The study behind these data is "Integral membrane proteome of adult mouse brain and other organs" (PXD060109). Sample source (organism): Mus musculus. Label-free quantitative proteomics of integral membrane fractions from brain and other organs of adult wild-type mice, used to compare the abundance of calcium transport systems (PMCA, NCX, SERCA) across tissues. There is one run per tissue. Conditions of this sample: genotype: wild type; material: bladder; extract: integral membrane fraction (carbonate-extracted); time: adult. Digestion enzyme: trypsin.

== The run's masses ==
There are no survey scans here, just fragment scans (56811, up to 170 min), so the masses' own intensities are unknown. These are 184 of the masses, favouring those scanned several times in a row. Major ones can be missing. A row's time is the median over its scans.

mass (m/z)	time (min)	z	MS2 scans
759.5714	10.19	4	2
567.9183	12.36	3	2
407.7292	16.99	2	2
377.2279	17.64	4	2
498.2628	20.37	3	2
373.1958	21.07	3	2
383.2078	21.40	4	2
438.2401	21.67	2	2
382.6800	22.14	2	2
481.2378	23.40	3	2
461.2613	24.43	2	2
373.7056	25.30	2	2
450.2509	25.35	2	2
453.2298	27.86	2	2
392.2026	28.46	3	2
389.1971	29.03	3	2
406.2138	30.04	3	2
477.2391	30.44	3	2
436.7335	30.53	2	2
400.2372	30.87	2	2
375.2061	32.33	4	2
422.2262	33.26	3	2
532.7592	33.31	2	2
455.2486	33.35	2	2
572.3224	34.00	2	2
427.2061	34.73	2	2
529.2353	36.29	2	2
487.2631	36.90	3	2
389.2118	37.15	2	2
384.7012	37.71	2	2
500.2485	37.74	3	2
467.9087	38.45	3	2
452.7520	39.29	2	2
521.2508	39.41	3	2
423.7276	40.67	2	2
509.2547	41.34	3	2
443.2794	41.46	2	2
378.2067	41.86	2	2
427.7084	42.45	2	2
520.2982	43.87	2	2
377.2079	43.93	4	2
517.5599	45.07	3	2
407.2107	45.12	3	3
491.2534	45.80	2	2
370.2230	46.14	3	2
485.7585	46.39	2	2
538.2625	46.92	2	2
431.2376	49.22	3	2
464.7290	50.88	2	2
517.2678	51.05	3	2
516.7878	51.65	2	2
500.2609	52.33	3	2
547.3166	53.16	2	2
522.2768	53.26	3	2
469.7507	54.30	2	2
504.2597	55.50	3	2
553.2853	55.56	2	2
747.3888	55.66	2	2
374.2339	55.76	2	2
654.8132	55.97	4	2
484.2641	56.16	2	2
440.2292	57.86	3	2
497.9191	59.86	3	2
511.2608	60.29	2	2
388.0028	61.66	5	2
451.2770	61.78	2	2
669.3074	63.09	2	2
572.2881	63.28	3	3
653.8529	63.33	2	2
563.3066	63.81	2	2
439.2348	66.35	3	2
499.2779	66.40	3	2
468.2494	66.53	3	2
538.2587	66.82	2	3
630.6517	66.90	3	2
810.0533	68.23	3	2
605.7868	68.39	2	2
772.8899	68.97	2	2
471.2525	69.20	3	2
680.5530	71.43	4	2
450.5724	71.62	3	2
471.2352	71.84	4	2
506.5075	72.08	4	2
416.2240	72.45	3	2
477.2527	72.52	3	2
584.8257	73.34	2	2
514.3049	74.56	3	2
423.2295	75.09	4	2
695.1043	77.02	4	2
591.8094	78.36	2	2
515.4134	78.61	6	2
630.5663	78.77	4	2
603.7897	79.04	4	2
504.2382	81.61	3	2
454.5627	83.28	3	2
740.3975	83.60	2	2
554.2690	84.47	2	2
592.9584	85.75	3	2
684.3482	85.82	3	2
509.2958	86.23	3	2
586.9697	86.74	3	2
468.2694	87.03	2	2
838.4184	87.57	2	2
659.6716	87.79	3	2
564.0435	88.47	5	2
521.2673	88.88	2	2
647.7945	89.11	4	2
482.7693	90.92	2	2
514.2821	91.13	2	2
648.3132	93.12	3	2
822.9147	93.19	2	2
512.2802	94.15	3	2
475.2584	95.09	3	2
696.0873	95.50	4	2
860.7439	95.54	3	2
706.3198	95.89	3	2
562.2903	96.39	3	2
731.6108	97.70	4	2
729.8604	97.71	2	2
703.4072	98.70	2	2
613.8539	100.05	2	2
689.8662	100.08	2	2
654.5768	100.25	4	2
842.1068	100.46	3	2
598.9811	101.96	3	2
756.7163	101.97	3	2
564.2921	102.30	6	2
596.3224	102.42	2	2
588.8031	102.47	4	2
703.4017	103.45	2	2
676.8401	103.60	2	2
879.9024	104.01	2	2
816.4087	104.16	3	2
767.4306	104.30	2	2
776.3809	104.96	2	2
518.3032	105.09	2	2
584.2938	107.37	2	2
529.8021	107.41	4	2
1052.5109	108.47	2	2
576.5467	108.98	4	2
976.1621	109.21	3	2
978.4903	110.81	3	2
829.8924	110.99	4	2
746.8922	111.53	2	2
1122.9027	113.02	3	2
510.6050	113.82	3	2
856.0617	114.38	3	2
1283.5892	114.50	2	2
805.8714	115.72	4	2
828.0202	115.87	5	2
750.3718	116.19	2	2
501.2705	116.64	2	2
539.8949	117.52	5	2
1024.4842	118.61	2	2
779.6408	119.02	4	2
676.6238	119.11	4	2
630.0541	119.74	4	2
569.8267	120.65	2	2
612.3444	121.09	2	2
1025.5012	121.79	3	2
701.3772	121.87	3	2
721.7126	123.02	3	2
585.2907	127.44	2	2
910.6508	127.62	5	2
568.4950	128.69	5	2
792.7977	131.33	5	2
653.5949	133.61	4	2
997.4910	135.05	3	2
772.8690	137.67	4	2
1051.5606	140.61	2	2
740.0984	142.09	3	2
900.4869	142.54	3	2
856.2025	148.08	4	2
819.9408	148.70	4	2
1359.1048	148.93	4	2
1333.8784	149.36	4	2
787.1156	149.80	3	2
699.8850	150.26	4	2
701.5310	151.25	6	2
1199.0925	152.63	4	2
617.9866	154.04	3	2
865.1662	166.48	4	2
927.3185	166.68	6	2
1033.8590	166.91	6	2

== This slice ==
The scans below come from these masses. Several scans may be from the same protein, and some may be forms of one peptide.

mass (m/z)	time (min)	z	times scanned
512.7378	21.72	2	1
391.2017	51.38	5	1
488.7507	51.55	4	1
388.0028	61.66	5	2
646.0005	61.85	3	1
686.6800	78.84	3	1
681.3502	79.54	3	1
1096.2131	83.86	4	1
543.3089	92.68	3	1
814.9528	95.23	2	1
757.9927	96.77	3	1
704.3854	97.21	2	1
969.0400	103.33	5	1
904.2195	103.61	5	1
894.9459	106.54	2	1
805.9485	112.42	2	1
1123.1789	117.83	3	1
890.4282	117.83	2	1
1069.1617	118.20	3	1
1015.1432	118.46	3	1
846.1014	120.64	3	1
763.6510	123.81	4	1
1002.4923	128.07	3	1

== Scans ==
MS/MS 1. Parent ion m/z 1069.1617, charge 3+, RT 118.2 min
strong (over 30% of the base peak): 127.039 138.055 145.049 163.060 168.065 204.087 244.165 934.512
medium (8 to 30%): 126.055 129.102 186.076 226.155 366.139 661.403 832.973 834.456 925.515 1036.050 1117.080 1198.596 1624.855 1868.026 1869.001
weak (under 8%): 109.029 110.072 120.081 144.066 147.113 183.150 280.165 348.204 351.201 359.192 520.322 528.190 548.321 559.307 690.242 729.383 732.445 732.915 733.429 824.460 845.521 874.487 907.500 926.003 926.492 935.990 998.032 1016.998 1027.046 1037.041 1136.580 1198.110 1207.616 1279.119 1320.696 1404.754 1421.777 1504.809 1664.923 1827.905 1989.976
Ion assignments:
y1 147.113
y2 244.165
y3 359.192
y5 559.307
y13 2+ 732.915
b5 548.321
b6 661.403
b7 732.445
b8 845.521
b13 1421.777
y1-H2O 129.102
y2-H2O 226.155
b3-H2O 280.165
b13-NH3 1404.754
a5 520.322
ox HexNAc fragment 138.055
ox HexNAc fragment 144.066
ox HexNAc-2H2O 168.065
ox HexNAc-H2O 186.076
ox HexNAc 204.087
ox HexHexNAc 366.139
ox Hex2HexNAc 528.190
Y0 2+ 832.973
Y1 2+ 934.512
Y2 2+ 1036.050
Y3 2+ 1117.080
Y4 2+ 1198.110
Y5 2+ 1279.119
Y0 1664.923
Y1 1868.026
internal-PIH 348.204
imm(H) 110.072
imm(F) 120.081
Likeliest peptide: LSPIHIALN(HexNAc2Hex7)FSLDPK
Probability correct: 90%

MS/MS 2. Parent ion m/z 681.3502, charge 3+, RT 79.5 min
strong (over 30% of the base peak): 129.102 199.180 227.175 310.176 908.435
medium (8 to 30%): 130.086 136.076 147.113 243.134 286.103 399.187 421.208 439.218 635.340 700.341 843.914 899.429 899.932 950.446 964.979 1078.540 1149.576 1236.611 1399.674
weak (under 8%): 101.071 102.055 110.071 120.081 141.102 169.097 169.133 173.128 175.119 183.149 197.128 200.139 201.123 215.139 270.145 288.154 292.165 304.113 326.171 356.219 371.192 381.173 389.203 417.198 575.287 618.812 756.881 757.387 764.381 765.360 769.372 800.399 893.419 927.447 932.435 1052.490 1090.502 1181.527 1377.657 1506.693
Ion assignments:
y1 147.113
y2 310.176
y3 439.218
y5 635.340
y6 764.381
y7 893.419
y8 950.446
y9 1078.540
y10 1149.576
y10 2+ 575.287
y11 1236.611
y11 2+ 618.812
y12 1399.674
y12 2+ 700.341
y13 2+ 756.881
y14 2+ 800.399
y15 2+ 843.914
y16 2+ 908.435
y17 2+ 964.979
b2 227.175
b3 356.219
y1-H2O 129.102
y1-NH3 130.086
y2-H2O 292.165
y3-H2O 421.208
y8-H2O 932.435
y16-H2O 2+ 899.429
a2 199.180
internal-PV-CO 169.133
internal-SL-CO 173.128
internal-PV 197.128
internal-AK 200.139
internal-SL 201.123
internal-LE-CO 215.139
internal-LE 243.134
internal-SSL-H2O 270.145
internal-ESS-H2O 286.103
internal-SSL 288.154
internal-ESS 304.113
internal-EPV 326.171
internal-LESS 417.198
imm(E) 102.055
imm(Y) 136.076
y13 2+ isotope 757.387
y16-H2O 2+ isotope 899.932
Likeliest peptide: ILESSLYSAKGEEPVEYK
Probability correct: 99%

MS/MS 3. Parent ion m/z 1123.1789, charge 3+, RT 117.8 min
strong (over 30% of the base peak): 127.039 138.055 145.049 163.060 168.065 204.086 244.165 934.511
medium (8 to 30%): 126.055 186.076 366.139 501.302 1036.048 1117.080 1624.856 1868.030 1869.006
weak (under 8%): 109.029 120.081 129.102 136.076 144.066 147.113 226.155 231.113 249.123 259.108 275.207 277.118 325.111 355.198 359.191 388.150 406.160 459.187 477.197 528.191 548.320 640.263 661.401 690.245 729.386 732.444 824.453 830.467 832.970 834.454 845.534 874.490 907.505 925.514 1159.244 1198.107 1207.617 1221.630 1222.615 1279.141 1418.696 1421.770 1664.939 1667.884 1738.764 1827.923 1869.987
Ion assignments:
y1 147.113
y2 244.165
y3 359.191
b5 548.320
b6 661.401
b7 732.444
b8 845.534
b13 1421.770
y1-H2O 129.102
y2-H2O 226.155
ox HexNAc fragment 138.055
ox HexNAc fragment 144.066
ox HexNAc-2H2O 168.065
ox HexNAc-H2O 186.076
ox HexNAc 204.086
ox HexHexNAc 366.139
ox Hex2HexNAc 528.191
Y0 2+ 832.970
Y1 2+ 934.511
Y2 2+ 1036.048
Y3 2+ 1117.080
Y4 2+ 1198.107
Y5 2+ 1279.141
Y0 1664.939
Y1 1868.030
imm(F) 120.081
Likeliest peptide: LSPIHIALN(HexNAc2Hex8)FSLDPK
Probability correct: 90%

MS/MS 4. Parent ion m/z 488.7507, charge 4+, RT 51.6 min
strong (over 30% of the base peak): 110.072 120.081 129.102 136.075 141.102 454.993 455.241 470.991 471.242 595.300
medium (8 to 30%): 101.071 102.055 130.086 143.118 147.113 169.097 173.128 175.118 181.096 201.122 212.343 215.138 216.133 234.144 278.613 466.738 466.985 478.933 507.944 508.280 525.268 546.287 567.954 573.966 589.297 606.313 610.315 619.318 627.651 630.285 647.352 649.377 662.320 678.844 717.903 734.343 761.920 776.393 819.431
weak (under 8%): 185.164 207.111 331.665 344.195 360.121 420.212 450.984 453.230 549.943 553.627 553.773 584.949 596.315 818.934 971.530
Ion assignments:
y1 147.113
y2 234.144
y4 525.268
y5 662.320
y5 2+ 331.665
y8 971.530
y11 2+ 649.377
y12 2+ 717.903
y12 3+ 478.933
y13 3+ 507.944
y14 2+ 818.934
y14 3+ 546.287
y15 3+ 595.300
y16 3+ 627.651
y16 4+ 470.991
b2 169.097
b11 2+ 589.297
y1-H2O 129.102
y1-NH3 130.086
y2-H2O 216.133
y3-H2O 344.195
a2 141.102
internal-PM(ox)D 360.121
imm(Q) 101.071
imm(H) 110.072
imm(Y) 136.075
y16 4+ isotope 471.242
y13 3+ isotope 508.280
y14 2+ isotope 819.431
Likeliest peptide: APM(ox)DSHGLRPVLHYQSK
Probability correct: 99%

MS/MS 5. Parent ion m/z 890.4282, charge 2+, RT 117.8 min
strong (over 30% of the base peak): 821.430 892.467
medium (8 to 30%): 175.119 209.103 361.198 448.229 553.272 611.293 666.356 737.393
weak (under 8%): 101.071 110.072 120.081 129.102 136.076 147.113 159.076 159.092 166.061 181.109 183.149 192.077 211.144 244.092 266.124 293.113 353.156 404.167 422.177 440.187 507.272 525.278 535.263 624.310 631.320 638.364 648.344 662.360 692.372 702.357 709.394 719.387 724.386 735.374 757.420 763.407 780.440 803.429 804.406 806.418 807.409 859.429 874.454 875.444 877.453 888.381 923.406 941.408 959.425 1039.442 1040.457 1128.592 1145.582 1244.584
Ion assignments:
y1 175.119
y2 361.198
y3 448.229
y4 611.293
y6 821.430
y7 892.467
b2 209.103
b3 266.124
b4 353.156
b5 440.187
b6 553.272
b7 666.356
b8 737.393
b9 888.381
b10 959.425
y6-NH3 804.406
y7-H2O 874.454
y7-NH3 875.444
b5-H2O 422.177
b6-H2O 535.263
b7-H2O 648.344
b8-H2O 719.387
b10-H2O 941.408
a2 181.109
a6 525.278
a7 638.364
a8 709.394
internal-PL-CO 183.149
internal-PL 211.144
imm(H) 110.072
imm(Y) 136.076
imm(W) 159.092
Likeliest peptide: AHGSSILAC(triox)APLYSWR
Probability correct: 90%

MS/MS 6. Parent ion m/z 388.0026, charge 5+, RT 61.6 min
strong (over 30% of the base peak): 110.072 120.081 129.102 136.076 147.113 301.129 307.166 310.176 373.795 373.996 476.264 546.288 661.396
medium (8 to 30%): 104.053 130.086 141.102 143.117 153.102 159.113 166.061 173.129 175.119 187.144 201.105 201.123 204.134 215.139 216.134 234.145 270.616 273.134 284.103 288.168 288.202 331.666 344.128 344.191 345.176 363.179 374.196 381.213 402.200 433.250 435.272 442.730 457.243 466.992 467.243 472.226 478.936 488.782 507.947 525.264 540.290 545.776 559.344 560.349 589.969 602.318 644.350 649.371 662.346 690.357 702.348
Against scan 4, this peptide measures about 16.00 Da lighter. Shared peaks include scan 4's y1, y2, y4, y5 2+, y11 2+, y12 3+, y13 3+ and y14 3+. Shifted by that mass, divided by the ion's charge: that scan's y15 3+ to 589.969.
Ion assignments:
y1 147.113
y2 234.145
y4 525.264
y5 2+ 331.666
y11 2+ 649.371
y11 3+ 433.250
y12 3+ 478.936
y13 3+ 507.947
y14 3+ 546.288
y15 3+ 589.969
y16 5+ 373.795
y1-H2O 129.102
y1-NH3 130.086
y2-H2O 216.134
y3-H2O 344.191
y3-NH3 345.176
a2 141.102
internal-PMD 344.128
imm(M) 104.053
imm(H) 110.072
imm(Y) 136.076
y16 5+ isotope 373.996
y16 5+ 2nd isotope 374.196
Likeliest peptide: APMDSHGLRPVLHYQSK
Probability correct: 99%

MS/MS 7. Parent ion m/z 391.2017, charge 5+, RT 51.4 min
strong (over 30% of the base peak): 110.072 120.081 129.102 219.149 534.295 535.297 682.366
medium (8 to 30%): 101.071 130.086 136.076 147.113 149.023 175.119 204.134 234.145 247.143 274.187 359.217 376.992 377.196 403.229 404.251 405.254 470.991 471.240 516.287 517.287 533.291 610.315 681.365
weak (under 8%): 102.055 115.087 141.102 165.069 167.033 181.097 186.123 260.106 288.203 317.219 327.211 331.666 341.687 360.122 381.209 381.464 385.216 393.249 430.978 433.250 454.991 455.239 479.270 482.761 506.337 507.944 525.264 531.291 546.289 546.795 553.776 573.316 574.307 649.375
Same neutral mass as scan 4, at another charge and at about the same time. The peaks in common include that scan's y1, y2, y4, y5 2+, y11 2+, y13 3+ and y14 3+.
Ion assignments:
y1 147.113
y2 234.145
y4 525.264
y5 2+ 331.666
y11 2+ 649.375
y11 3+ 433.250
y13 3+ 507.944
y14 3+ 546.289
y16 5+ 376.992
y1-H2O 129.102
y1-NH3 130.086
a2 141.102
imm(Q) 101.071
imm(H) 110.072
imm(Y) 136.076
y16 5+ isotope 377.196
Likeliest peptide: APM(ox)DSHGLRPVLHYQSK
Probability correct: 90%

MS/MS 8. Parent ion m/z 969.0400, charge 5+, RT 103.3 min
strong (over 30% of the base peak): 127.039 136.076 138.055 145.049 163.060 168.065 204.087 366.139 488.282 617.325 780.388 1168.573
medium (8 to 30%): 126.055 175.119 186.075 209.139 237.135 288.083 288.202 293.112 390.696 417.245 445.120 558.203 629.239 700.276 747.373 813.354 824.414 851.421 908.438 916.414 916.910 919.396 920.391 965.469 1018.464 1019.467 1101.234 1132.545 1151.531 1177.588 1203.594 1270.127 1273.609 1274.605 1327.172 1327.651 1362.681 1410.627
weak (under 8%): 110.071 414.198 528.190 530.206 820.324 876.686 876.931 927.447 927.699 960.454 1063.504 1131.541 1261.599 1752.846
Ion assignments:
y1 175.119
y2 288.202
y3 417.245
y4 488.282
y5 617.325
y6 780.388
y6 2+ 390.696
y7 851.421
y8 908.438
y9 965.469
y11 1151.531
b2 237.135
a2 209.139
ox HexNAc fragment 138.055
ox HexNAc-2H2O 168.065
ox HexNAc-H2O 186.075
ox HexNAc 204.087
ox HexHexNAc 366.139
ox Hex2HexNAc 528.190
Y1 4+ 876.686
Y2 4+ 927.447
internal-YE 293.112
internal-NLGE 414.198
imm(H) 110.071
imm(Y) 136.076
Y1 4+ isotope 876.931
Y2 4+ isotope 927.699
Likeliest peptide: HVYLGDKNALN(HexNAc2Hex7)LTFHAQNLGEGGAYEAELR
Probability correct: 90%

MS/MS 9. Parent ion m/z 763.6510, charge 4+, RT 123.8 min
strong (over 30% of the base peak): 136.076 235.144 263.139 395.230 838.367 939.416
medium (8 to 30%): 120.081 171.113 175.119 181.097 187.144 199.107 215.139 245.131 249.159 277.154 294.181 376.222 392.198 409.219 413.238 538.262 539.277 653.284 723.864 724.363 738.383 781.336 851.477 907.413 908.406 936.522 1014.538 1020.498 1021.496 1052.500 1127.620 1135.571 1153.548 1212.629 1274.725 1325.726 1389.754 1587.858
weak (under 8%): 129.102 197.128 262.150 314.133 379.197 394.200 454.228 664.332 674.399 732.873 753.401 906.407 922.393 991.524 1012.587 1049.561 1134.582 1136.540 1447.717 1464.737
Ion assignments:
y1 175.119
y2 262.150
y3 409.219
y4 538.262
y5 653.284
y7 838.367
y8 939.416
y9 1052.500
y10 1153.548
y13 1464.737
y13 2+ 732.873
b2 263.139
b3 376.222
b7 936.522
b11 1274.725
b12 1389.754
b14 1587.858
y8-NH3 922.393
y13-NH3 1447.717
y13-H2O 2+ 723.864
y13-NH3 2+ 724.363
b2-H2O 245.131
b21-NH3 2+ 1127.620
a2 235.144
internal-GI 171.113
internal-PT-H2O 181.097
internal-TL-CO 187.144
internal-TL-H2O 197.128
internal-PT 199.107
internal-TL 215.139
internal-YI-CO 249.159
internal-YI 277.154
internal-DPT 314.133
internal-TPTL 413.238
internal-PAGID 454.228
imm(F) 120.081
imm(Y) 136.076
Likeliest peptide: VYIYLQRPAGIDPTPTLTLTGQDEFSR
Probability correct: 99%

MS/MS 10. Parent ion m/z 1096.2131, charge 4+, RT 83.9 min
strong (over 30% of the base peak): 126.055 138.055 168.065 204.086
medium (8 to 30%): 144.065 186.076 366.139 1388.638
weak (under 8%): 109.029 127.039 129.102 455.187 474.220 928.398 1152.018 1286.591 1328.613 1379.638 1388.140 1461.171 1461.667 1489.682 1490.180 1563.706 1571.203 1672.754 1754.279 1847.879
Ion assignments: none
Likeliest peptide: unassigned

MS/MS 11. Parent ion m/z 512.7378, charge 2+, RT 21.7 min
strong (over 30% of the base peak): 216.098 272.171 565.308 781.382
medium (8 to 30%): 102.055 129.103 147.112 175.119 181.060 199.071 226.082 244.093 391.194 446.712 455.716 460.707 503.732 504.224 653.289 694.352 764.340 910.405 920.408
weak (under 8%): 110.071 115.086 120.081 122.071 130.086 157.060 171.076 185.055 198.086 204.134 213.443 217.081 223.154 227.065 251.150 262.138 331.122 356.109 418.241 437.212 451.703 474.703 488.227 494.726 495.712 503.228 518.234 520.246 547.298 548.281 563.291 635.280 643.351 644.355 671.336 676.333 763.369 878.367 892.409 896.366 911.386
Ion assignments:
y1 147.112
y2 262.138
y3 418.241
y4 565.308
y5 694.352
y6 781.382
y6 2+ 391.194
y7 2+ 455.716
b2 244.093
b3 331.122
b7 878.367
y1-H2O 129.103
y1-NH3 130.086
y4-H2O 547.298
y4-NH3 548.281
y5-H2O 676.333
y6-H2O 763.369
y7-H2O 892.409
y7-H2O 2+ 446.712
b2-H2O 226.082
b2-NH3 227.065
a2 216.098
prec-H2O 2+ 503.732
prec-NH3 2+ 504.224
internal-ES-H2O 199.071
internal-ES 217.081
imm(E) 102.055
imm(F) 120.081
Likeliest peptide: NESEFRDK
Probability correct: 99%

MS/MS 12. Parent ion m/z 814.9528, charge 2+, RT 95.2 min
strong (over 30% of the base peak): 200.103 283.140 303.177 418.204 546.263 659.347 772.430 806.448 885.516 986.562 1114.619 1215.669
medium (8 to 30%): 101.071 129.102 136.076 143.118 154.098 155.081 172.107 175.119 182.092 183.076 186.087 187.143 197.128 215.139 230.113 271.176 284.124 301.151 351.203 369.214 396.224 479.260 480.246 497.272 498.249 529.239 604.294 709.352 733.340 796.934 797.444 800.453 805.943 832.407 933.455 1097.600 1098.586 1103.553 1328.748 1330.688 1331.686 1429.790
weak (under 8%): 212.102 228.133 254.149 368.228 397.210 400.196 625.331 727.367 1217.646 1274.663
Ion assignments:
y1 175.119
y3 303.177
y4 418.204
y5 546.263
y6 659.347
y7 772.430
y8 885.516
y9 986.562
y10 1114.619
y11 1215.669
y12 1328.748
y13 1429.790
b2 200.103
b3 301.151
y4-H2O 400.196
y5-NH3 529.239
y10-NH3 1097.600
b2-H2O 182.092
b2-NH3 183.076
b3-H2O 283.140
b3-NH3 284.124
b4-H2O 396.224
b4-NH3 397.210
b5-H2O 497.272
b6-H2O 625.331
b7-NH3 727.367
a1 101.071
a2 172.107
prec-H2O 2+ 805.943
internal-TL-CO 187.143
internal-TL-H2O 197.128
internal-TQ-H2O 212.102
internal-TL 215.139
internal-TQ 230.113
Likeliest peptide: QATLTQTLLIQN(deam)GAR
Probability correct: 99%

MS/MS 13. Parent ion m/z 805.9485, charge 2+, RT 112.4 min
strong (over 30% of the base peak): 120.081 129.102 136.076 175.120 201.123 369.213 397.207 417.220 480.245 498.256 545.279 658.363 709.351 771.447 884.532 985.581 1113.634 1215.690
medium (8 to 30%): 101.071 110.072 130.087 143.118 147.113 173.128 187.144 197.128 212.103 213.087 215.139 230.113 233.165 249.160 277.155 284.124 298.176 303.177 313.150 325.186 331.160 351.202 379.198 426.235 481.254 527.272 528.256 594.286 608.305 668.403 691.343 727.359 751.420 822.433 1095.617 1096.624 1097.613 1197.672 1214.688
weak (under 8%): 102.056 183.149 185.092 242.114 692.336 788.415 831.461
Ion assignments:
y1 175.120
y3 303.177
y4 417.220
y5 545.279
y6 658.363
y7 771.447
y8 884.532
y9 985.581
y10 1113.634
y11 1214.688
b3 284.124
b4 397.207
b5 498.256
b7 727.359
y5-NH3 528.256
y10-H2O 1095.617
b4-H2O 379.198
b5-H2O 480.245
b6-H2O 608.305
b7-H2O 709.351
b8-H2O 822.433
a4 369.213
internal-TL-CO 187.144
internal-TL-H2O 197.128
internal-TQ-H2O 212.103
internal-TL 215.139
internal-TQ 230.113
internal-TQT-H2O 313.150
internal-TQT 331.160
imm(Q) 101.071
y11 isotope 1215.690
Likeliest peptide: (pyro)-QATLTQTLLIQNGAR
Probability correct: 99%

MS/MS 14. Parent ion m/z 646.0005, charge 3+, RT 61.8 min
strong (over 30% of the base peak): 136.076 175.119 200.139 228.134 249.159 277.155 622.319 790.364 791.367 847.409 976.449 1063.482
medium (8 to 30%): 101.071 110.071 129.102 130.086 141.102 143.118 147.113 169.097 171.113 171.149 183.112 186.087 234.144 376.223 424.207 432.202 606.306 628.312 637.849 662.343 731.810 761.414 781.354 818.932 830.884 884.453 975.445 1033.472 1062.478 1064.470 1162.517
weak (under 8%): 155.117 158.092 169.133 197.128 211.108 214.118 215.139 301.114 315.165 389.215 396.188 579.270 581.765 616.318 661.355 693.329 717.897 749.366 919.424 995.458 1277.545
Against scan 4, the neutral mass is about 15.99 Da lighter. The peaks in common include that scan's b2, y1, y2, y12 2+ and y14 2+. Shifted by that mass, divided by the ion's charge: scan 4's y16 3+ to 622.319.
Ion assignments:
y1 147.113
y2 234.144
y12 2+ 717.897
y13 2+ 761.414
y14 2+ 818.932
y15 2+ 884.453
y16 3+ 622.319
b2 169.097
y1-H2O 129.102
y1-NH3 130.086
a2 141.102
imm(Q) 101.071
imm(H) 110.071
imm(Y) 136.076
Likeliest peptide: APMDSHGLRPVLHYQSK
Probability correct: 90%
Probable co-eluting peptide: NLSGQPNFPC(cam)R (2+), giving y1 175.119, b2 228.134, b3 315.165, y3 432.202, y4 579.270, y6 790.364, y8 975.445, y9 1062.478

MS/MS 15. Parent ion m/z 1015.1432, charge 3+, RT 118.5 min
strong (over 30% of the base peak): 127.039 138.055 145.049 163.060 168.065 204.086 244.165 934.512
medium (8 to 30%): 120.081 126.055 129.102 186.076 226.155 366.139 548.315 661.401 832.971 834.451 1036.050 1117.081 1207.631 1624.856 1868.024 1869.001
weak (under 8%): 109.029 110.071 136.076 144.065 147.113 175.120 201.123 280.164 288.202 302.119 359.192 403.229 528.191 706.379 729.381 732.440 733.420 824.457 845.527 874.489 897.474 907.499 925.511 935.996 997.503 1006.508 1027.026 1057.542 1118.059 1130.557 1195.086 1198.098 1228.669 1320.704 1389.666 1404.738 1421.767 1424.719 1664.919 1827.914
Ion assignments:
y1 147.113
y2 244.165
y3 359.192
y6 706.379
b2 201.123
b5 548.315
b6 661.401
b7 732.440
b8 845.527
b13 1421.767
y1-H2O 129.102
y2-H2O 226.155
b3-H2O 280.164
b13-NH3 1404.738
ox HexNAc fragment 138.055
ox HexNAc fragment 144.065
ox HexNAc-2H2O 168.065
ox HexNAc-H2O 186.076
ox HexNAc 204.086
ox HexHexNAc 366.139
ox Hex2HexNAc 528.191
Y0 2+ 832.971
Y1 2+ 934.512
Y2 2+ 1036.050
Y3 2+ 1117.081
Y4 2+ 1198.098
Y0 1664.919
Y1 1868.024
imm(H) 110.071
imm(F) 120.081
Likeliest peptide: LSPIHIALN(HexNAc2Hex6)FSLDPK
Probability correct: 90%

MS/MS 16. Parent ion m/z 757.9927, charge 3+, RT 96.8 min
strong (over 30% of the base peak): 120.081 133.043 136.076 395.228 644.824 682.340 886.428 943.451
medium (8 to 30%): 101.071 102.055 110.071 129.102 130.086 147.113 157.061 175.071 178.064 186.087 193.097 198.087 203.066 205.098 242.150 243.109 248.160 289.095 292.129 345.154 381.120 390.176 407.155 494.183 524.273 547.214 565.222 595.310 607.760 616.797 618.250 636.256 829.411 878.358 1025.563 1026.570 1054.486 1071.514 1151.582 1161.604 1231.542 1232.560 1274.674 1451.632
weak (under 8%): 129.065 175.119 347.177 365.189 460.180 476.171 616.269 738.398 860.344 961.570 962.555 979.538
Ion assignments:
y1 147.113
y2 248.160
y3 395.228
y4 524.273
y5 595.310
y6 682.340
y7 829.411
y8 886.428
y9 943.451
y10 1071.514
y11 1231.542
y11 2+ 616.269
y13 1451.632
b2 203.066
b4 407.155
b5 494.183
b6 565.222
b7 636.256
b10 878.358
y1-H2O 129.102
y1-NH3 130.086
y10-NH3 1054.486
y11-NH3 2+ 607.760
b5-H2O 476.171
b6-H2O 547.214
b7-H2O 618.250
b10-H2O 860.344
a2 175.071
internal-AG 129.065
internal-GQ 186.087
internal-FG 205.098
internal-GQG 243.109
internal-C(cam)Q 289.095
internal-FGS 292.129
internal-GYC(cam) 381.120
internal-QGGF 390.176
imm(Q) 101.071
imm(E) 102.055
imm(F) 120.081
imm(C(cam)) 133.043
imm(Y) 136.076
Likeliest peptide: SDFGSAAGQGYC(cam)QGGFSAEFTK
Probability correct: 99%

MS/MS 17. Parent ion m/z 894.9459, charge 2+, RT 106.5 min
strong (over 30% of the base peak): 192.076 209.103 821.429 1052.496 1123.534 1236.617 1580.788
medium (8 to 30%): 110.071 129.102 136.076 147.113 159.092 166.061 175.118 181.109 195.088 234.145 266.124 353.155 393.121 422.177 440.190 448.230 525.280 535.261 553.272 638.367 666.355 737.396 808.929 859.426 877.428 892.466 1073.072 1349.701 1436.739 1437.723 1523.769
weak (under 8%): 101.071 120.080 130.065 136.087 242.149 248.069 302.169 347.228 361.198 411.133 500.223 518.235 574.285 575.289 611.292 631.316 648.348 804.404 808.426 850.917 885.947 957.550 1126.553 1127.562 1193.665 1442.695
Compared with scan 5, this peptide measures about 9.04 Da heavier. Recurring here: scan 5's b7, b8, y1, y2, y3, y4, y6 and y7.
Ion assignments:
y1 175.118
y2 361.198
y3 448.230
y4 611.292
y6 821.429
y7 892.466
y8 1052.496
y9 1123.534
y10 1236.617
y11 1349.701
y12 1436.739
y13 1523.769
y14 1580.788
y15 2+ 859.426
b2 209.103
b3 266.124
b4 353.155
b5 440.190
b6 553.272
b7 666.355
b8 737.396
y6-NH3 804.404
y8-NH3 2+ 518.235
y15-NH3 2+ 850.917
b5-H2O 422.177
b6-H2O 535.261
b7-H2O 648.348
a2 181.109
a6 525.280
prec-H2O 2+ 885.947
internal-HG 195.088
imm(H) 110.071
imm(Y) 136.076
imm(W) 159.092
Likeliest peptide: AHGSSILAC(cam)APLYSWR
Probability correct: 99%

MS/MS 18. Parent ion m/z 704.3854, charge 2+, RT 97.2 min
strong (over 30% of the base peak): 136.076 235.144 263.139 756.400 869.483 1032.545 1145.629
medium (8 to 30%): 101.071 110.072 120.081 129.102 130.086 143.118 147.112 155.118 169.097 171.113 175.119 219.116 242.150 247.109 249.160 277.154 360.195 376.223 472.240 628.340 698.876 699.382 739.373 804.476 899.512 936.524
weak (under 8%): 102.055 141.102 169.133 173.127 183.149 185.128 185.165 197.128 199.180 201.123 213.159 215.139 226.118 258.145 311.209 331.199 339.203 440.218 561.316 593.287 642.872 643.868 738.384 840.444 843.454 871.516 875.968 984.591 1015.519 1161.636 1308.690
Against scan 9, the neutral mass is about 1643.82 Da lighter. Recurring here: scan 9's b2, b3 and b7.
Ion assignments:
y5 472.240
y6 628.340
y7 756.400
y8 869.483
y9 1032.545
y10 1145.629
y11 1308.690
b2 263.139
b3 376.223
b7 936.524
b10 1161.636
y7-H2O 738.384
y7-NH3 739.373
y9-NH3 1015.519
a2 235.144
internal-PA-CO 141.102
internal-GI-CO 143.118
internal-PA 169.097
internal-GI 171.113
internal-PAG 226.118
internal-LQ 242.150
internal-YI-CO 249.160
internal-YI 277.154
internal-PAGI 339.203
internal-YIY 440.218
internal-YLQR 561.316
imm(Q) 101.071
imm(Y) 136.076
Likeliest peptide: VYIYLQRPAGID
Probability correct: 99%

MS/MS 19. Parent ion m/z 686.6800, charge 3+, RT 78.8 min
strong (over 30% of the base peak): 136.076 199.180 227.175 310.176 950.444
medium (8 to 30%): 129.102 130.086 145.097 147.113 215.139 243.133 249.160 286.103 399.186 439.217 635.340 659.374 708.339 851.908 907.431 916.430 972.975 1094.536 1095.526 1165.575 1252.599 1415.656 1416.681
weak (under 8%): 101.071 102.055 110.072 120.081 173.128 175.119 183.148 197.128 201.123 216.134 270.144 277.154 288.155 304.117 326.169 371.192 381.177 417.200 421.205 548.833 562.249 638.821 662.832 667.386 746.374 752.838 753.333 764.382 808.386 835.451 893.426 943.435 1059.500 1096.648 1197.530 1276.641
Ion assignments: none
Likeliest peptide: no peptide assigned

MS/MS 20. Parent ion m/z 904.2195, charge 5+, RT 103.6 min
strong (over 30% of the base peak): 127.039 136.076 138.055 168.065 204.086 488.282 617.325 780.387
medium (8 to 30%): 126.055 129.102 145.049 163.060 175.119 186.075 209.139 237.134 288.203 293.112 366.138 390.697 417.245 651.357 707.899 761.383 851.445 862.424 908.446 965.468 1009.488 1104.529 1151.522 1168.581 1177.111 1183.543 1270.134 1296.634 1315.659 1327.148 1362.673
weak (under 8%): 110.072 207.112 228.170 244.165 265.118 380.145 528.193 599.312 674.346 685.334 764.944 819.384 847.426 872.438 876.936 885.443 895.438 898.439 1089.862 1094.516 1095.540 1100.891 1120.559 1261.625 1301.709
Ion assignments: none
Likeliest peptide: none found

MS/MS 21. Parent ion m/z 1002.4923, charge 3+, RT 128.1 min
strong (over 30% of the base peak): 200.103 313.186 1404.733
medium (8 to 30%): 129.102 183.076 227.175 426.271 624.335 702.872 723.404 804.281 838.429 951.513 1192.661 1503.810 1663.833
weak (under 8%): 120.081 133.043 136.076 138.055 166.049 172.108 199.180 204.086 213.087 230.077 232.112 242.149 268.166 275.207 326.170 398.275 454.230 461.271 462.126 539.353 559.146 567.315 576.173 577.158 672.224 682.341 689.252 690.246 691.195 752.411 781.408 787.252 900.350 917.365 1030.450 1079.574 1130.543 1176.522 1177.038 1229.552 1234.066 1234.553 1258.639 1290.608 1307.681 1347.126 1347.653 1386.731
Ion assignments:
y2 275.207
y4 461.271
y5 624.335
y6 723.404
y7 838.429
y8 951.513
y9 1079.574
y10 1192.661
y11 1307.681
y12 1404.733
y12 2+ 702.872
y13 1503.810
y13 2+ 752.411
y14 1663.833
y21 2+ 1234.066
y22 2+ 1290.608
b2 200.103
b3 313.186
b4 426.271
b5 539.353
b11 1229.552
y1-H2O 129.102
y12-H2O 1386.731
b2-NH3 183.076
a2 172.108
a4 398.275
internal-IL-CO 199.180
internal-PD 213.087
internal-IL 227.175
internal-DN 230.077
internal-QI 242.149
internal-PDL 326.170
internal-PDLQ 454.230
internal-DC(cam)GE 462.126
internal-PDLQL 567.315
internal-PDLQLD 682.341
imm(C(cam)) 133.043
imm(Y) 136.076
Likeliest peptide: AQILLDC(cam)GEDNIC(cam)VPDLQLDVYGEKK
Probability correct: 99%

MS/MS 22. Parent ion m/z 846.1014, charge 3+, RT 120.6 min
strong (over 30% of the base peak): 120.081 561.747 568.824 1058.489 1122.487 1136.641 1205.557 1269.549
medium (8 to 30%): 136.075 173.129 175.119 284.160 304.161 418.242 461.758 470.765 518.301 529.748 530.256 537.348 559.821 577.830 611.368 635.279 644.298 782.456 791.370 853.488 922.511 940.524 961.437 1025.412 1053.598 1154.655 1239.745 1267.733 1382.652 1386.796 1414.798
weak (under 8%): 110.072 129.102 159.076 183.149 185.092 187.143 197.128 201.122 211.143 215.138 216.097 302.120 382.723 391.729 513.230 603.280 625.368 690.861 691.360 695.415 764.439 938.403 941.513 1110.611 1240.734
Ion assignments:
y1 175.119
y2 304.161
y4 530.256
y5 644.298
y6 791.370
y7 938.403
y8 2+ 513.230
y9 1122.487
y9 2+ 561.747
y10 1269.549
y10 2+ 635.279
y11 1382.652
b5 537.348
b7 695.415
b8 782.456
b8 2+ 391.729
b9 853.488
b10 940.524
b10 2+ 470.765
b11 1053.598
b12 1154.655
b12 2+ 577.830
b13 1267.733
b14 1414.798
y8-CH4SO 961.437
y9-CH4SO 1058.489
y9-CH4SO 2+ 529.748
y10-CH4SO 1205.557
y10-CH4SO 2+ 603.280
b8-H2O 764.439
b8-H2O 2+ 382.723
b9-H2O 2+ 418.242
b10-H2O 922.511
b10-H2O 2+ 461.758
b11-H2O 2+ 518.301
b12-H2O 1136.641
b12-H2O 2+ 568.824
b13-H2O 2+ 625.368
a13 1239.745
internal-SA 159.076
internal-IS-CO 173.129
internal-PI-CO 183.149
internal-PS 185.092
internal-LT-CO 187.143
internal-LT-H2O 197.128
internal-IS 201.122
internal-PI 211.143
internal-LT 215.138
imm(F) 120.081
Likeliest peptide: GRPIISASASLTIFPSM(ox)FNPEER
Probability correct: 99%

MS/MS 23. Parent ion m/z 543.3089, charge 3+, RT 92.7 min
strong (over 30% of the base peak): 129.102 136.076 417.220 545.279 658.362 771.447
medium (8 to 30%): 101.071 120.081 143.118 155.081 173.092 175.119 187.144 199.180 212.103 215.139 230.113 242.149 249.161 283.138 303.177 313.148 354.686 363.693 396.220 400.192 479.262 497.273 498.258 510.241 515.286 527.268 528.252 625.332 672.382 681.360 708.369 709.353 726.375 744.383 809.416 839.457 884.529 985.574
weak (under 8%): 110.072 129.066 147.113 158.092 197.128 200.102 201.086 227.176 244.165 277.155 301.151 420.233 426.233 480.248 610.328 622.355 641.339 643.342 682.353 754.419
Relative to scan 12, the neutral mass is about 0.99 Da lighter. Recurring here: scan 12's b2, b3, y1 and y3. Moved by the same mass: that scan's y4 to 417.220, y5 to 545.279, y6 to 658.362, y7 to 771.447, y8 to 884.529.
Ion assignments:
y1 175.119
y3 303.177
y4 417.220
y5 545.279
y6 658.362
y7 771.447
y8 884.529
y9 985.574
b2 200.102
b3 301.151
b5 515.286
b6 643.342
b7 744.383
y1-NH3 158.092
y4-NH3 400.192
y5-NH3 528.252
y6-NH3 641.339
y7-NH3 754.419
b3-H2O 283.138
b4-H2O 396.220
b5-H2O 497.273
b5-NH3 498.258
b6-H2O 625.332
b7-H2O 726.375
b8-H2O 839.457
a1 101.071
internal-GA 129.066
internal-AT-H2O 155.081
internal-AT 173.092
internal-TL-CO 187.144
internal-TL-H2O 197.128
internal-LL-CO 199.180
internal-TQ-H2O 212.103
internal-TL 215.139
internal-LL 227.176
internal-TQ 230.113
internal-IQ 242.149
Likeliest peptide: QATLTQTLLIQNGAR
Probability correct: 99%

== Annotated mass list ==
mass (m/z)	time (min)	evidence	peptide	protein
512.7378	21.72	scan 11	NESEFRDK	Itga5
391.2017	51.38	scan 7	APM(ox)DSHGLRPVLHYQSK	Itga5
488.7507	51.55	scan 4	APM(ox)DSHGLRPVLHYQSK	Itga5
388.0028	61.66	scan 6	APMDSHGLRPVLHYQSK	Itga5
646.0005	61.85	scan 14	APMDSHGLRPVLHYQSK	Itga5
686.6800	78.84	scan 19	no label	-
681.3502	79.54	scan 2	ILESSLYSAKGEEPVEYK	Itga5
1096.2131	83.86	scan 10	no label	-
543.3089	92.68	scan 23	QATLTQTLLIQNGAR	Itga5
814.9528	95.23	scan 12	QATLTQTLLIQN(deam)GAR	Itga5
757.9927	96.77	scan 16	SDFGSAAGQGYC(cam)QGGFSAEFTK	Itga5
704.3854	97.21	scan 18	VYIYLQRPAGID	Itga5
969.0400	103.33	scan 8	HVYLGDKNALN(HexNAc2Hex7)LTFHAQNLGEGGAYEAELR	Itga5
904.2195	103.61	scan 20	no label	-
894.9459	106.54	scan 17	AHGSSILAC(cam)APLYSWR	Itga5
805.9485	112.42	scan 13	(pyro)-QATLTQTLLIQNGAR	Itga5
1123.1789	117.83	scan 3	LSPIHIALN(HexNAc2Hex8)FSLDPK	Itga5
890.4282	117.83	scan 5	AHGSSILAC(triox)APLYSWR	Itga5
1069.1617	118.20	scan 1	LSPIHIALN(HexNAc2Hex7)FSLDPK	Itga5
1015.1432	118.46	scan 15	LSPIHIALN(HexNAc2Hex6)FSLDPK	Itga5
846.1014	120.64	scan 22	GRPIISASASLTIFPSM(ox)FNPEER	Itga5
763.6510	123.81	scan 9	VYIYLQRPAGIDPTPTLTLTGQDEFSR	Itga5
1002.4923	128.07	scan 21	AQILLDC(cam)GEDNIC(cam)VPDLQLDVYGEKK	Itga5

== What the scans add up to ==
- Scans 1, 2, 3, 4, 5, 6, 7, 8, 9, 11, 12, 13, 14, 15, 16, 17, 18, 21, 22 and 23: 12 peptides of Integrin alpha-5 (Itga5, P11688). These scans cover residues 123-140, 151-166, 197-218, 368-394, 492-514, 570-584, 596-635 and 642-697 of its 1053 residues.